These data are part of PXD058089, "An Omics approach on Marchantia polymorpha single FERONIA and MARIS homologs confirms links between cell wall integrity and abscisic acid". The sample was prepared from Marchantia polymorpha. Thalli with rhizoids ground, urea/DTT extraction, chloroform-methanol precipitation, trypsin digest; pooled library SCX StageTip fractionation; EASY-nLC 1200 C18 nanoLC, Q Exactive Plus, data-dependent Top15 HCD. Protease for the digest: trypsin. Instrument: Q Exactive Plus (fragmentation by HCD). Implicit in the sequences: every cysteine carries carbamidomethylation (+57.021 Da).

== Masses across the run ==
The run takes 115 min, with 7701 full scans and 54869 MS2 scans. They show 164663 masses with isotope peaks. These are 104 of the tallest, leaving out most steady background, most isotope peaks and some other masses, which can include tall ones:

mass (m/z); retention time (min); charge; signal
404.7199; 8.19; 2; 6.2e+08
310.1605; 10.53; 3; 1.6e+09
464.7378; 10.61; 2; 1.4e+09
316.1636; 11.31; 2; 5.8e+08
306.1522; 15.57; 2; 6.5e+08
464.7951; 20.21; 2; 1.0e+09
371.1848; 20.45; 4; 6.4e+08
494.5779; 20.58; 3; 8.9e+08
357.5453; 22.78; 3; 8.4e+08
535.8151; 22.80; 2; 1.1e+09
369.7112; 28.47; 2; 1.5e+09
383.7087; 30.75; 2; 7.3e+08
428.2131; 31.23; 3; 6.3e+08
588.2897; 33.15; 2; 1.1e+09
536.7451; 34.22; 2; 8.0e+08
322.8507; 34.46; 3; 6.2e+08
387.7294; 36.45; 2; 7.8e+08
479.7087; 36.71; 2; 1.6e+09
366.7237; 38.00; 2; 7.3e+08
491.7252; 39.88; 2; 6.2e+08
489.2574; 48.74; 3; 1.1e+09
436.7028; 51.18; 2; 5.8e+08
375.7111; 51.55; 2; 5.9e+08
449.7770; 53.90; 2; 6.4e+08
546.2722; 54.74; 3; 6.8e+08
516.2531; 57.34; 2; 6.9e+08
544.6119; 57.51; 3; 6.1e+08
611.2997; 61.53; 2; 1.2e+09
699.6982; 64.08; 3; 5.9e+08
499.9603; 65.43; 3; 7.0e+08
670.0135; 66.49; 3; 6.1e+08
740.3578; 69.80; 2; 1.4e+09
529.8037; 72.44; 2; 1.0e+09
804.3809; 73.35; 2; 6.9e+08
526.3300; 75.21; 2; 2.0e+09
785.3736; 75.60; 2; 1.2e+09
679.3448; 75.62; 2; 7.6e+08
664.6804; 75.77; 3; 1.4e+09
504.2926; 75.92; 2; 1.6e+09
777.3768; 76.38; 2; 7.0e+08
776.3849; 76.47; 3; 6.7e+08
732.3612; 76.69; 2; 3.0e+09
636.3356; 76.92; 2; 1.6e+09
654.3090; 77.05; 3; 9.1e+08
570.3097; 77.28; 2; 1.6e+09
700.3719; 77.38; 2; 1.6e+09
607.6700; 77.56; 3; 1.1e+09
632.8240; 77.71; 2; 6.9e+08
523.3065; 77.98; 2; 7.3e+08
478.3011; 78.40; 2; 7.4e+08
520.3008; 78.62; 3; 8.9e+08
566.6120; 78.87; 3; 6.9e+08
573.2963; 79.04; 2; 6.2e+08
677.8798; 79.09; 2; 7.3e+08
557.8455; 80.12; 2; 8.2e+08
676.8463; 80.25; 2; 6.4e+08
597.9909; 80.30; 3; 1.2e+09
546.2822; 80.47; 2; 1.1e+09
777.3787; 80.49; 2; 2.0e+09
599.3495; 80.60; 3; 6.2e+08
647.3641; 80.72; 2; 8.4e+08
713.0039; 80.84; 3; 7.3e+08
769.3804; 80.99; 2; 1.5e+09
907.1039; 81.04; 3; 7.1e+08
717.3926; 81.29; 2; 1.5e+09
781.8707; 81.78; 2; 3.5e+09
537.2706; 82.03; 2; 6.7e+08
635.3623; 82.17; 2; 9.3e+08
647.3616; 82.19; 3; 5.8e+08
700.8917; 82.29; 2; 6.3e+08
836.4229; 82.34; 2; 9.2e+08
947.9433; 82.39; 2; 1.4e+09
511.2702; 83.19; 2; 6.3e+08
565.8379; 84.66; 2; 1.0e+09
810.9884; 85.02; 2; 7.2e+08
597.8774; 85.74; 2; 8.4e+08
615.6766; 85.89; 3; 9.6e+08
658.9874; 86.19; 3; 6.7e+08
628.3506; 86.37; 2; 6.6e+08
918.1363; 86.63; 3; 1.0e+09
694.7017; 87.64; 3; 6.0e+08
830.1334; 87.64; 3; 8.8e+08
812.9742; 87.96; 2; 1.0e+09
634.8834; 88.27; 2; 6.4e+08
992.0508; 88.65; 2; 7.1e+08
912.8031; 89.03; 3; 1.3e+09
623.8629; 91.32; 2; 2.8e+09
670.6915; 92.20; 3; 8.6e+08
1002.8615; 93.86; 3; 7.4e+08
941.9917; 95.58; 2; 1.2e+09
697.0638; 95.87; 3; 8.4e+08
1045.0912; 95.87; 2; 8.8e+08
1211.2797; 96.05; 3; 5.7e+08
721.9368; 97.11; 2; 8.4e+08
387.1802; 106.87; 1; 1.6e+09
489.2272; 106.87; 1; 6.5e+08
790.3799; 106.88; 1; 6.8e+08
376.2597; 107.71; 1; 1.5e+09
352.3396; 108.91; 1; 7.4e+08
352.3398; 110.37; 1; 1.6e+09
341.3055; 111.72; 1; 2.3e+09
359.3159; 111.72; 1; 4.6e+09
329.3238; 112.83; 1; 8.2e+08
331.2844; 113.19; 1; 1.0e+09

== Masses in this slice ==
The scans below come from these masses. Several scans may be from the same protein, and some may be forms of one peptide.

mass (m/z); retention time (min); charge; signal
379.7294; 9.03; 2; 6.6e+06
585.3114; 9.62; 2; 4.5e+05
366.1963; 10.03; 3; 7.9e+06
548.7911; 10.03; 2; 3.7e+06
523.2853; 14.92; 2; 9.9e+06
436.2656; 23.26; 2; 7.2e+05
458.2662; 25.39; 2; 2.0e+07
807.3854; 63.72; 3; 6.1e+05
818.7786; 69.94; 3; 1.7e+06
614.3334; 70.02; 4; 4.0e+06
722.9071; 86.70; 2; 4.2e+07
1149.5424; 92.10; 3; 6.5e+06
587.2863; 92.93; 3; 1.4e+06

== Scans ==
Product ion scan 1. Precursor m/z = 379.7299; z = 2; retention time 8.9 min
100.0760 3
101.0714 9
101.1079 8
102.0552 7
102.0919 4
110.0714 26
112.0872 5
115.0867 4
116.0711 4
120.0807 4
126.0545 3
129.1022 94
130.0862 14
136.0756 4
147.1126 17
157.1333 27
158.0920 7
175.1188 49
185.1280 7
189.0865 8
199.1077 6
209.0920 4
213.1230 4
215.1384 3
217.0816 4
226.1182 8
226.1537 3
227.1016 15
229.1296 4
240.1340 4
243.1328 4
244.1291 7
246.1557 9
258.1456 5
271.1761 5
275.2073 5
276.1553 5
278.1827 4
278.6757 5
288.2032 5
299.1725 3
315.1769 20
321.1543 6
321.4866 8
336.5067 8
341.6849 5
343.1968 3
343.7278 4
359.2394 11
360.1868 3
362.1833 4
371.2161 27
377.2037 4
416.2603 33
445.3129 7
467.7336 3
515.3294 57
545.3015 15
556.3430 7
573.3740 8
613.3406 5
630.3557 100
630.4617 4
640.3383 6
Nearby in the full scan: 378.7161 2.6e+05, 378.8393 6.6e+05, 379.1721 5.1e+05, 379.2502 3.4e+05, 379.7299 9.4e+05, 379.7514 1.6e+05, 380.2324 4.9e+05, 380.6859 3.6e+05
ID: KDVGALR, probability 99%
From: FRIGIDA-like protein (Mp_1g06900, A0AAF6AMD0)
Labelled peaks:
101.11,a1
112.09,R-NH3 immonium
157.13,internal-AL-CO
158.09,y1-NH3
175.12,y1
185.13,internal-AL
226.12,b2-H2O
227.10,b2-NH3
244.13,b2
271.18,y2-NH3
288.20,y2
343.20,b3
359.24,y3
371.22,p-NH3^2
416.26,y4
515.33,y5
630.36,y6

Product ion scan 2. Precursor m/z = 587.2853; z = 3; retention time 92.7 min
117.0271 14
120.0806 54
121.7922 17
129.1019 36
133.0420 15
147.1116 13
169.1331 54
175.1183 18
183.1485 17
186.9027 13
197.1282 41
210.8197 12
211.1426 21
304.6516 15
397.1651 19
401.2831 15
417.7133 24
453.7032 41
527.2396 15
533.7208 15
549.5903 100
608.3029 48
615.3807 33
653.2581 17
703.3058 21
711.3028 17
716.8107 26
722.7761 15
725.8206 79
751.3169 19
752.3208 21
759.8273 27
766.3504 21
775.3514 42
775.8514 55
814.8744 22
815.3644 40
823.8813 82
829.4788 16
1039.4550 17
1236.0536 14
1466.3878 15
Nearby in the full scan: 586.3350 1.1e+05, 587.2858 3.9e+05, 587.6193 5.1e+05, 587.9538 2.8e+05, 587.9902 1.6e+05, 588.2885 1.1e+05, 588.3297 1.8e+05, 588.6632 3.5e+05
ID: LPVLCIGDFVPYSNK and a calcium ion in place of two protons (+37.947 Da), position not fixed by the fragments, probability 40%
From: allene-oxide cyclase (AXG93_517s1220, A0A176VJ53), if the peptide is right
Labelled peaks:
120.08,F immonium
129.10,y1-H2O
133.04,C(cam) immonium
147.11,y1
183.15,a2
211.14,b2
304.65,y5^2
549.59,y14^3
608.30,y5
716.81,y12-H2O^2
725.82,y12^2
766.35,y13-H2O^2
775.35,y13^2
775.85,y13^2 13C
814.87,y14-H2O^2
815.36,y14-NH3^2
823.88,y14^2

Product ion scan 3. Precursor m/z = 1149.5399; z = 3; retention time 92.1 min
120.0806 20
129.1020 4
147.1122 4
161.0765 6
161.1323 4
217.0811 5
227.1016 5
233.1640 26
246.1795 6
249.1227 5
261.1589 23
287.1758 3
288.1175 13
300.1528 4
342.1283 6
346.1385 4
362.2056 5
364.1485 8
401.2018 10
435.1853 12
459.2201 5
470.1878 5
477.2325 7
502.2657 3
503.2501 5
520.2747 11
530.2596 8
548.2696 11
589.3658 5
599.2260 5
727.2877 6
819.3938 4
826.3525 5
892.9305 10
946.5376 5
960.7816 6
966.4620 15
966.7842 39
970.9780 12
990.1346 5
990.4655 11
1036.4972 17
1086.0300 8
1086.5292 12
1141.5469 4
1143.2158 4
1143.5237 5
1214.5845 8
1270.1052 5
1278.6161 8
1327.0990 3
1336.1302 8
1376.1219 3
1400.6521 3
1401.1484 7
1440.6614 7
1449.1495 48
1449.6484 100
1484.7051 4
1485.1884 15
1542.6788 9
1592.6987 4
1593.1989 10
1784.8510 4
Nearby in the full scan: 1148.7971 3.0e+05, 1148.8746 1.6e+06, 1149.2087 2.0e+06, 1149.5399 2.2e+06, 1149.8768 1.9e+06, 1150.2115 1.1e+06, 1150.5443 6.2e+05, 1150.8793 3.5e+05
ID: LFTDAPEDQEQVMGVFEFNEGDRNSPFVVK picked at isotope +2, probability 95%
From: allene-oxide cyclase (AXG93_517s1220, A0A176VJ53)
Labelled peaks:
120.08,F immonium
129.10,y1-H2O
147.11,y1
217.08,internal-TD
227.10,internal-PE
233.16,a2
246.18,y2
249.12,internal-FT
261.16,b2
288.12,internal-TDA
342.13,internal-PED
346.14,internal-FTD-H2O
362.21,b3
364.15,internal-FTD
435.19,internal-FTDA
459.22,b4-H2O
470.19,internal-PEDQ
477.23,b4
520.27,a5
530.26,b5-H2O
548.27,b5
589.37,y5
599.23,internal-PEDQE
727.29,internal-PEDQEQ
819.39,y14^2
892.93,y15^2
946.54,y8
970.98,y17^2
1036.50,y18^2
1086.03,y19^2
1086.53,y19^2 13C
1141.55,y20-NH3^2
1143.22,p-NH3^3
1214.58,y21^2
1270.11,y22-NH3^2
1278.62,y22^2
1327.10,y23-H2O^2
1336.13,y23^2
1376.12,b24-H2O^2
1400.65,y24^2
1401.15,y24^2 13C
1440.66,y25-NH3^2
1449.15,y25^2
1449.65,y25^2 13C
1484.71,y26^2
1592.70,y28^2
1593.20,y28^2 13C
1784.85,y15

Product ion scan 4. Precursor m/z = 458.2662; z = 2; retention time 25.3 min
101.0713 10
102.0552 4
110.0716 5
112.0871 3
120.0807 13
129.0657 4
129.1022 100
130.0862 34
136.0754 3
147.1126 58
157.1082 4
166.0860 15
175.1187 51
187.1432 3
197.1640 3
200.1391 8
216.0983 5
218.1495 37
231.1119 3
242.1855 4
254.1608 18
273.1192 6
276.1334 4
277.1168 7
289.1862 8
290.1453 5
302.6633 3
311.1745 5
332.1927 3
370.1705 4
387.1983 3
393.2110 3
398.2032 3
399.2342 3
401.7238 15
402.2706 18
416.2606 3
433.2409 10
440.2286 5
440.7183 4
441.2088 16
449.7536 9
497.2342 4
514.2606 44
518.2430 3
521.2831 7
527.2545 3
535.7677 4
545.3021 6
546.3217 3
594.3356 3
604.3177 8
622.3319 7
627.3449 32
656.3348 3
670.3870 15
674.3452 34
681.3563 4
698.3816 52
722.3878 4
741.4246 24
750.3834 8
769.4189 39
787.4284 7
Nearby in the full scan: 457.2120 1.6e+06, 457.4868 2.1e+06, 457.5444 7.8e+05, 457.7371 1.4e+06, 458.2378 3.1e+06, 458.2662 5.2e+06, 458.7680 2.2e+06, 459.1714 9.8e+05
ID: RLEDLAAK, probability 99%
From: FRIGIDA-like protein (Mp_1g06900, A0AAF6AMD0)
Labelled peaks:
102.06,E immonium
112.09,R-NH3 immonium
129.10,y1-H2O
130.09,y1-NH3
147.11,y1
200.14,y2-H2O
218.15,y2
289.19,y3
399.23,b3
402.27,y4
449.75,p-NH3^2
497.23,b4-NH3
514.26,b4
627.34,b5
670.39,a6
681.36,b6-NH3
698.38,b6
741.42,a7
769.42,b7

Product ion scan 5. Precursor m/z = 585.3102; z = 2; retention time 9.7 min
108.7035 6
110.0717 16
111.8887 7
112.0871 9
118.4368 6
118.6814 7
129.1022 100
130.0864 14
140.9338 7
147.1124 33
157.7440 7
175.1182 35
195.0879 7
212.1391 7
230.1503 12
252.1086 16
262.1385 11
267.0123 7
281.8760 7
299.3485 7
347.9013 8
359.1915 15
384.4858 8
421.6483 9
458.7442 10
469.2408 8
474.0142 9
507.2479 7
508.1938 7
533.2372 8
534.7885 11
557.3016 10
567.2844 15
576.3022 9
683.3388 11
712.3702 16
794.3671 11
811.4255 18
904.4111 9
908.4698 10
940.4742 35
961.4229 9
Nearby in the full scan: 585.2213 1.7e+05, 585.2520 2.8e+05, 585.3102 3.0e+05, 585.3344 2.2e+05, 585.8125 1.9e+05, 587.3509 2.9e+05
ID: TKEVHEALDK, probability 95%
From: FRIGIDA-like protein (Mp_1g06900, A0AAF6AMD0)
Labelled peaks:
110.07,H immonium
129.10,y1-H2O
130.09,y1-NH3
147.11,y1
212.14,b2-H2O
230.15,b2
262.14,y2
359.19,b3
534.79,y9^2
557.30,y5-H2O
576.30,p-H2O^2
712.37,y6
811.43,y7
908.47,b8
940.47,y8

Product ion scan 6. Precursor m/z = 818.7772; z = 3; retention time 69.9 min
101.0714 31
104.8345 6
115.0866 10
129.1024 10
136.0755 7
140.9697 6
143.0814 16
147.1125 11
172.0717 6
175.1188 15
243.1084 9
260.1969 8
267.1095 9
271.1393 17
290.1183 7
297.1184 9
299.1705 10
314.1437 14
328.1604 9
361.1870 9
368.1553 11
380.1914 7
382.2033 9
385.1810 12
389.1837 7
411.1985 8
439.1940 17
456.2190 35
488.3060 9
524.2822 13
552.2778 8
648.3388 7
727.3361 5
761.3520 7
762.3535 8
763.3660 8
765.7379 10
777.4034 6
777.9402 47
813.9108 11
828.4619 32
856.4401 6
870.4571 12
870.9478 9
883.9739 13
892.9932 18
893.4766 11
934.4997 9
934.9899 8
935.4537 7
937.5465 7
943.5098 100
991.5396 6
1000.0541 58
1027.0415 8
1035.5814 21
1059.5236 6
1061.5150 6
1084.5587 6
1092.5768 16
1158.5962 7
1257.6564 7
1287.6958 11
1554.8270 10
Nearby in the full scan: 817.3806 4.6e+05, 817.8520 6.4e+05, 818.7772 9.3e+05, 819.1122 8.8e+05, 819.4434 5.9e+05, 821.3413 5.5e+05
ID: AAQNAITETPAVNHVNHVVEVIK, probability 99%
From: FRIGIDA-like protein (Mp_1g06900, A0AAF6AMD0)
Labelled peaks:
101.07,Q immonium
115.09,a2
129.10,y1-H2O
143.08,b2
147.11,y1
243.11,internal-QN
260.20,y2
271.14,b3
299.17,internal-NAI
314.14,internal-AQN
368.16,b4-NH3
385.18,b4
439.19,b5-NH3
456.22,b5
488.31,y4
552.28,b6-NH3
777.94,y14^2
828.46,y15^2
883.97,y16-H2O^2
892.99,y16^2
934.50,y17-H2O^2
934.99,y17-NH3^2
937.55,y8
943.51,y17^2
991.54,y18-NH3^2
1000.05,y18^2
1035.58,y19^2
1092.58,y20^2

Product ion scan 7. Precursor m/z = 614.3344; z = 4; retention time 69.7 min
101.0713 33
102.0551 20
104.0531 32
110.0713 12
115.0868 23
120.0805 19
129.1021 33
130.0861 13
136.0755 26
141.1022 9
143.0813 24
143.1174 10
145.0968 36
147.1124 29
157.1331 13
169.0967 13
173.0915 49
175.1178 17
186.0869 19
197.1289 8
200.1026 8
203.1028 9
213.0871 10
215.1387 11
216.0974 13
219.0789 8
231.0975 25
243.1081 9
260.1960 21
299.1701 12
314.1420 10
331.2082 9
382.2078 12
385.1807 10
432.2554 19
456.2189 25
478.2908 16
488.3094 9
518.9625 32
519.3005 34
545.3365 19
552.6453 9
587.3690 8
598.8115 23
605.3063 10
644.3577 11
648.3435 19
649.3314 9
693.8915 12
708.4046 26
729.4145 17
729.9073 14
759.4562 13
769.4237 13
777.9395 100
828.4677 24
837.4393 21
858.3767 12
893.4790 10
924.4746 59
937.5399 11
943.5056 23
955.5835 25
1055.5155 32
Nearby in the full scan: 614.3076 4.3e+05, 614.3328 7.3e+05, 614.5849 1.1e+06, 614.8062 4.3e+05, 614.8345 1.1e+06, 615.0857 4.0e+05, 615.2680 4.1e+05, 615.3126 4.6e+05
Same neutral mass as scan 6, at another charge and at about the same time. Shared peaks include that scan's b5, y1, y2, y4, y8, y14^2, y15^2 and y17^2.
ID: AAQNAITETPAVNHVNHVVEVIK, probability 99%
From: FRIGIDA-like protein (Mp_1g06900, A0AAF6AMD0)
Labelled peaks:
101.07,Q immonium
102.06,E immonium
110.07,H immonium
115.09,a2
129.10,y1-H2O
130.09,y1-NH3
143.08,b2
147.11,y1
260.20,y2
299.17,internal-NAI
382.21,internal-PAVN
385.18,b4
456.22,b5
488.31,y4
518.96,y14^3
519.30,y14^3 13C
552.65,y15^3
587.37,y5
644.36,y11^2
693.89,y12^2
729.41,y13^2
769.42,y14-NH3^2
777.94,y14^2
828.47,y15^2
937.54,y8
943.51,y17^2
Apparently also in the isolation window: TAMSEYLTGVR, charge 2, m/z 614.31; its peaks: b2 173.09, y1 175.12, y3 331.21, y4 432.26, y5 545.34, y6 708.40, y7 837.44, y8 924.47, y9 1055.52

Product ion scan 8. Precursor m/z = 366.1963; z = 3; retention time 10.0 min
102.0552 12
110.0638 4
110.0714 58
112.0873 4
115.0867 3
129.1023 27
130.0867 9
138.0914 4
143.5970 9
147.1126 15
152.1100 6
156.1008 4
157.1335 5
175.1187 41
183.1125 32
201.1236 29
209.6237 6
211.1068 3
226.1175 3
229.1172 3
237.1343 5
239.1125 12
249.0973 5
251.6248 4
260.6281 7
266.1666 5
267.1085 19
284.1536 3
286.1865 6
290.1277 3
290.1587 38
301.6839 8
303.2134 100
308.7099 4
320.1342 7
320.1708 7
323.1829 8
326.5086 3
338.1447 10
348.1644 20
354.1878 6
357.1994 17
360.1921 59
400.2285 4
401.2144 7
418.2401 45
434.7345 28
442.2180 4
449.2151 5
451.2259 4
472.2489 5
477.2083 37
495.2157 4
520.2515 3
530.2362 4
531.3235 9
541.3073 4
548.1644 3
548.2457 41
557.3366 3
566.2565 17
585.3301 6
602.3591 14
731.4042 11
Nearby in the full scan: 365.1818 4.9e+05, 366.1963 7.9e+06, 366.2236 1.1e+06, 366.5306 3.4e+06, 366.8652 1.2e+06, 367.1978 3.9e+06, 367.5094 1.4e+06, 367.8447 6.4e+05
ID: EVHEALDKR, probability 99%
From: FRIGIDA-like protein (Mp_1g06900, A0AAF6AMD0)
Labelled peaks:
102.06,a1
110.07,H immonium
112.09,R-NH3 immonium
143.60,y2-NH3^2
152.11,y2^2
175.12,y1
201.12,a2
209.62,y3^2
211.11,b2-H2O
229.12,b2
237.13,internal-VH
239.11,internal-HE-CO
249.10,internal-HE-H2O
266.17,y4^2
267.11,internal-HE
286.19,y2-NH3
290.16,y7^3
301.68,y5^2
303.21,y2
320.13,internal-HEA-H2O
323.18,y8^3
338.14,internal-HEA
348.16,b3-H2O
357.20,y6-H2O^2
360.19,p-H2O^3
400.23,y3-H2O
401.21,y3-NH3
418.24,y3
434.73,y7^2
451.23,internal-HEAL
477.21,b4-H2O
495.22,b4
531.32,y4
548.25,b5-H2O
566.26,b5
585.33,y5-NH3
602.36,y5
731.40,y6

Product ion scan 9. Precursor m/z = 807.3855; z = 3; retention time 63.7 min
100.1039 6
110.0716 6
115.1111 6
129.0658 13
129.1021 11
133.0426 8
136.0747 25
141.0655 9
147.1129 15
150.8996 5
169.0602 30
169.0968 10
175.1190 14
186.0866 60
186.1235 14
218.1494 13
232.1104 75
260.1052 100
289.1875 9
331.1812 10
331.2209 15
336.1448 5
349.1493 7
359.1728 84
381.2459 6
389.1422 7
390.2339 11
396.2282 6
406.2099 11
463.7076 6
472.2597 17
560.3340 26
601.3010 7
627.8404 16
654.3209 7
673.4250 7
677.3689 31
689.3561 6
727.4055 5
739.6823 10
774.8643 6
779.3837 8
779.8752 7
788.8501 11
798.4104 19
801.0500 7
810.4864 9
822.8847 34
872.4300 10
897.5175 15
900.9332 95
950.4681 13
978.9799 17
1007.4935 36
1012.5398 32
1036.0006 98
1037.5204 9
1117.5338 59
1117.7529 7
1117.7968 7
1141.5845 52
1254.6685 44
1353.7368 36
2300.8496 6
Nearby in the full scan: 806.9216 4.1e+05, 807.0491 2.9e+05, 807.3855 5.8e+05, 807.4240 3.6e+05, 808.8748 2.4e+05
ID: GQYGGGVGVSSYSLAAQNNYDRR picked at isotope +1, probability 99%
From: FRIGIDA-like protein (Mp_1g06900, A0AAF6AMD0)
Labelled peaks:
136.07,Y immonium
169.06,b2-NH3
175.12,y1
186.09,b2
331.22,y2
349.15,b3
389.14,b4-NH3
654.32,y11^2
779.38,y13^2
801.05,p-H2O^3
822.88,y14^2
872.43,y15^2
900.93,y16^2
950.47,y17^2
978.98,y18^2
1007.49,y19^2
1036.00,y20^2
1117.53,y21^2

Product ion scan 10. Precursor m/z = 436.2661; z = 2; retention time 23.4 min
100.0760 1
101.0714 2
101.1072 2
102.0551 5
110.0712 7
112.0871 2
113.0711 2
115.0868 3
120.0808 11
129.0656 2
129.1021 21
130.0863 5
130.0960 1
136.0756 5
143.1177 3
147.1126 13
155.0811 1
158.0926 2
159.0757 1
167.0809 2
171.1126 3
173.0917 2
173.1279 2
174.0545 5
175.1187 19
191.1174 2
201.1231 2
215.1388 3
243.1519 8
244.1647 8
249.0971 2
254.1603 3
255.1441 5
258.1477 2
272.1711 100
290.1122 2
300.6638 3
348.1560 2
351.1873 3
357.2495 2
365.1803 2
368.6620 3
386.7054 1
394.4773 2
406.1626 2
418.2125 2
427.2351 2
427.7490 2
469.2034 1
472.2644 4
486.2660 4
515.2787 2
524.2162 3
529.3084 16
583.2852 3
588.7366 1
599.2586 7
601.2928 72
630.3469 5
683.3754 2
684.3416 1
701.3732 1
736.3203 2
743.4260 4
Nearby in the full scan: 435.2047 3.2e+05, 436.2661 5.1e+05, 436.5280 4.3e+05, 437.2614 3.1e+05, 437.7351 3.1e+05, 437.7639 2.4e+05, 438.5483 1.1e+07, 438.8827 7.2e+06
ID: KLASDLPK, probability 80%; alternatively KEKELPK, probability 10%
From: DDRGK domain-containing protein 1 (AXG93_1838s1100, A0A176WF10), if the peptide is right
Labelled peaks (first sequence):
101.11,a1
129.10,y1-H2O
130.09,y1-NH3
147.11,y1
244.16,y2
258.15,b5^2
357.25,y3
427.75,p-NH3^2
515.28,b5
630.35,y6
743.43,y7

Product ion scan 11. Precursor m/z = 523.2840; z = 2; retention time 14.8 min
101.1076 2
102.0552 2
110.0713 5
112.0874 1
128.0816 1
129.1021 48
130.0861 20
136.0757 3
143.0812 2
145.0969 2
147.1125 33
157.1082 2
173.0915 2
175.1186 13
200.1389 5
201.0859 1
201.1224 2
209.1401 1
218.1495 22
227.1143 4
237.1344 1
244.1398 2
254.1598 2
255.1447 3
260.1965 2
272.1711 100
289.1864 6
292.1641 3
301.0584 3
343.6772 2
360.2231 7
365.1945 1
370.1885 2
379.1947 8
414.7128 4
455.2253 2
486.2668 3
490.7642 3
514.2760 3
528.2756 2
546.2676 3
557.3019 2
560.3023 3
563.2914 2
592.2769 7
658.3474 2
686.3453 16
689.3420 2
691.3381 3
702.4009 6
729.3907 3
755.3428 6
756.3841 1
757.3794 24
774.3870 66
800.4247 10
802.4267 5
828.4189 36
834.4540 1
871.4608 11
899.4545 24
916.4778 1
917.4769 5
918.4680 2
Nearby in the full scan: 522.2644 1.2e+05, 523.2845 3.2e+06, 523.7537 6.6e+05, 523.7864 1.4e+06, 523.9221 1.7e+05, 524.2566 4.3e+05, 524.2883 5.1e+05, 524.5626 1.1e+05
ID: SRLEAEAAAK, probability 99%
From: FRIGIDA-like protein (Mp_1g06900, A0AAF6AMD0)
Labelled peaks:
101.11,K immonium
102.06,E immonium
112.09,R-NH3 immonium
129.10,y1-H2O
130.09,y1-NH3
147.11,y1
200.14,y2-H2O
201.12,y2-NH3
218.15,y2
227.11,b2-NH3
244.14,b2
289.19,y3
343.68,b6^2
360.22,y4
370.19,b7-H2O^2
379.19,b7^2
414.71,b8^2
486.27,b4
514.28,p-H2O^2
557.30,b5
560.30,y6
658.35,a6
686.35,b6
689.34,y7
729.39,a7
757.38,b7
800.42,a8
802.43,y8
828.42,b8
871.46,a9
899.45,b9

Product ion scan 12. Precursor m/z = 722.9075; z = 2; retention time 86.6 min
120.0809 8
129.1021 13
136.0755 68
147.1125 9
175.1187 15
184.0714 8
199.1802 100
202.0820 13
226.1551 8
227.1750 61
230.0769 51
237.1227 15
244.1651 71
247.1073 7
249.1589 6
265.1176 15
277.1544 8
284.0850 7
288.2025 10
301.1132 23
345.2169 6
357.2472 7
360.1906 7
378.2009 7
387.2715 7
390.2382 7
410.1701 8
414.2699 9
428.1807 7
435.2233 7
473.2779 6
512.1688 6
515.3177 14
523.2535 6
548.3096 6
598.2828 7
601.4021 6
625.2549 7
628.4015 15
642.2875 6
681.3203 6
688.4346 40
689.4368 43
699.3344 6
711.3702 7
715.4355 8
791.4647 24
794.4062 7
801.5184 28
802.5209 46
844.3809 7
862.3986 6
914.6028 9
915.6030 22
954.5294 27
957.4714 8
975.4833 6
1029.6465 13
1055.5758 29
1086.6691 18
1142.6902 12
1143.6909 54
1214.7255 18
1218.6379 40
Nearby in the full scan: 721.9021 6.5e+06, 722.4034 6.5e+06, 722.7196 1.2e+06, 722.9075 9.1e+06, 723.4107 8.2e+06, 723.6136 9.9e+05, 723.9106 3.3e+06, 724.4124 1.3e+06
ID: LLYTYYLTGIPK, probability 99%
From: allene-oxide cyclase (AXG93_517s1220, A0A176VJ53)
Labelled peaks:
129.10,y1-H2O
136.08,Y immonium
147.11,y1
199.18,a2
226.16,y2-H2O
227.18,b2
237.12,internal-YT-CO
244.17,y2
247.11,internal-YT-H2O
249.16,internal-LY-CO
265.12,internal-YT
277.15,internal-LY
357.25,y3
360.19,internal-LYT-H2O
378.20,internal-LYT
390.24,b3
410.17,internal-YTY-H2O
414.27,y4
428.18,internal-YTY
435.22,internal-YLTG
473.28,b4-H2O
515.32,y5
628.40,y6
791.46,y7
954.53,y8
1055.58,y9
1218.64,y10

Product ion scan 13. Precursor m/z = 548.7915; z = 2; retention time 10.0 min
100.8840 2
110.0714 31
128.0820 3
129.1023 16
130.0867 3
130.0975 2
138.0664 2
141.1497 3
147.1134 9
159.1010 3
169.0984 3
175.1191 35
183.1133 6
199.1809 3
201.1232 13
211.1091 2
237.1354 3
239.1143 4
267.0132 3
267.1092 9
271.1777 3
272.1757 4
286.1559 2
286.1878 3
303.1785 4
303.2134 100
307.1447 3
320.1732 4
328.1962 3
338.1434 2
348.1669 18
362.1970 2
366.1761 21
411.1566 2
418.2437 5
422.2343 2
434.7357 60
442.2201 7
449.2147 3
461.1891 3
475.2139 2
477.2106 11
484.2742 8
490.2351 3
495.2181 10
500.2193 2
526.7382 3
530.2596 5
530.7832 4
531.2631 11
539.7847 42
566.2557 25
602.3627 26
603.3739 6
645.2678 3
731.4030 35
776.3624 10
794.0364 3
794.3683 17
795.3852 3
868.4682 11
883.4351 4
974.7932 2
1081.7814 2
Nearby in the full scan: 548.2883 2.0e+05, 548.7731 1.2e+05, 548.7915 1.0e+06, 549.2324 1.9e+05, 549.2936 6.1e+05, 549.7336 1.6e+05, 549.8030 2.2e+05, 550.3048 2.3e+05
The same neutral mass as scan 8, in a different charge state and at about the same time. The peaks in common include that scan's b4, b5, y1, y2, y3, y5, y6 and y7^2.
ID: EVHEALDKR, probability 99%
From: FRIGIDA-like protein (Mp_1g06900, A0AAF6AMD0)
Labelled peaks:
110.07,H immonium
175.12,y1
201.12,a2
211.11,b2-H2O
237.14,internal-VH
239.11,internal-HE-CO
267.11,internal-HE
286.19,y2-NH3
303.21,y2
338.14,internal-HEA
348.17,b3-H2O
366.18,b3
418.24,y3
434.74,y7^2
477.21,b4-H2O
484.27,y8^2
495.22,b4
539.78,p-H2O^2
566.26,b5
602.36,y5
731.40,y6
776.36,b7-H2O
794.37,b7
868.47,y7

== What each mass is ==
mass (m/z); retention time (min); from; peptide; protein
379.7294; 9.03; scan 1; KDVGALR; FRIGIDA-like protein (A0AAF6AMD0)
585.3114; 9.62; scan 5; TKEVHEALDK; FRIGIDA-like protein (A0AAF6AMD0)
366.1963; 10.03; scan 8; EVHEALDKR; FRIGIDA-like protein (A0AAF6AMD0)
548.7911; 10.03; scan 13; EVHEALDKR; FRIGIDA-like protein (A0AAF6AMD0)
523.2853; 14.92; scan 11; SRLEAEAAAK; FRIGIDA-like protein (A0AAF6AMD0)
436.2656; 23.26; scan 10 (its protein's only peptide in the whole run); KLASDLPK (uncertain); DDRGK domain-containing protein 1 (A0A176WF10), if the peptide is right (rests on one peptide)
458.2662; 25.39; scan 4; RLEDLAAK; FRIGIDA-like protein (A0AAF6AMD0)
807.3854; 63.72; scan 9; GQYGGGVGVSSYSLAAQNNYDRR picked at isotope +1; FRIGIDA-like protein (A0AAF6AMD0)
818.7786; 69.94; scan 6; AAQNAITETPAVNHVNHVVEVIK; FRIGIDA-like protein (A0AAF6AMD0)
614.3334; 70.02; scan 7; AAQNAITETPAVNHVNHVVEVIK; FRIGIDA-like protein (A0AAF6AMD0)
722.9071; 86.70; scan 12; LLYTYYLTGIPK; allene-oxide cyclase (A0A176VJ53)
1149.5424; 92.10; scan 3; LFTDAPEDQEQVMGVFEFNEGDRNSPFVVK picked at isotope +2; allene-oxide cyclase (A0A176VJ53)
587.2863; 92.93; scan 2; LPVLCIGDFVPYSNK with a calcium ion in place of two protons (+37.947 Da) (unlocalised) (only a guess); allene-oxide cyclase (A0A176VJ53), if the peptide is right

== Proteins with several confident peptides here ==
- Scans 1, 4, 5, 6, 7, 8, 9, 11 and 13: 7 peptides of FRIGIDA-like protein (Mp_1g06900, A0AAF6AMD0). These scans cover residues 61-68, 76-86, 124-156, 253-259 and 563-585 of its 654 residues.
- Scans 3 and 12: 2 peptides of allene-oxide cyclase (AXG93_517s1220, A0A176VJ53). These scans cover residues 192-221 and 326-337 of its 367 residues. Scan 2 may belong here too.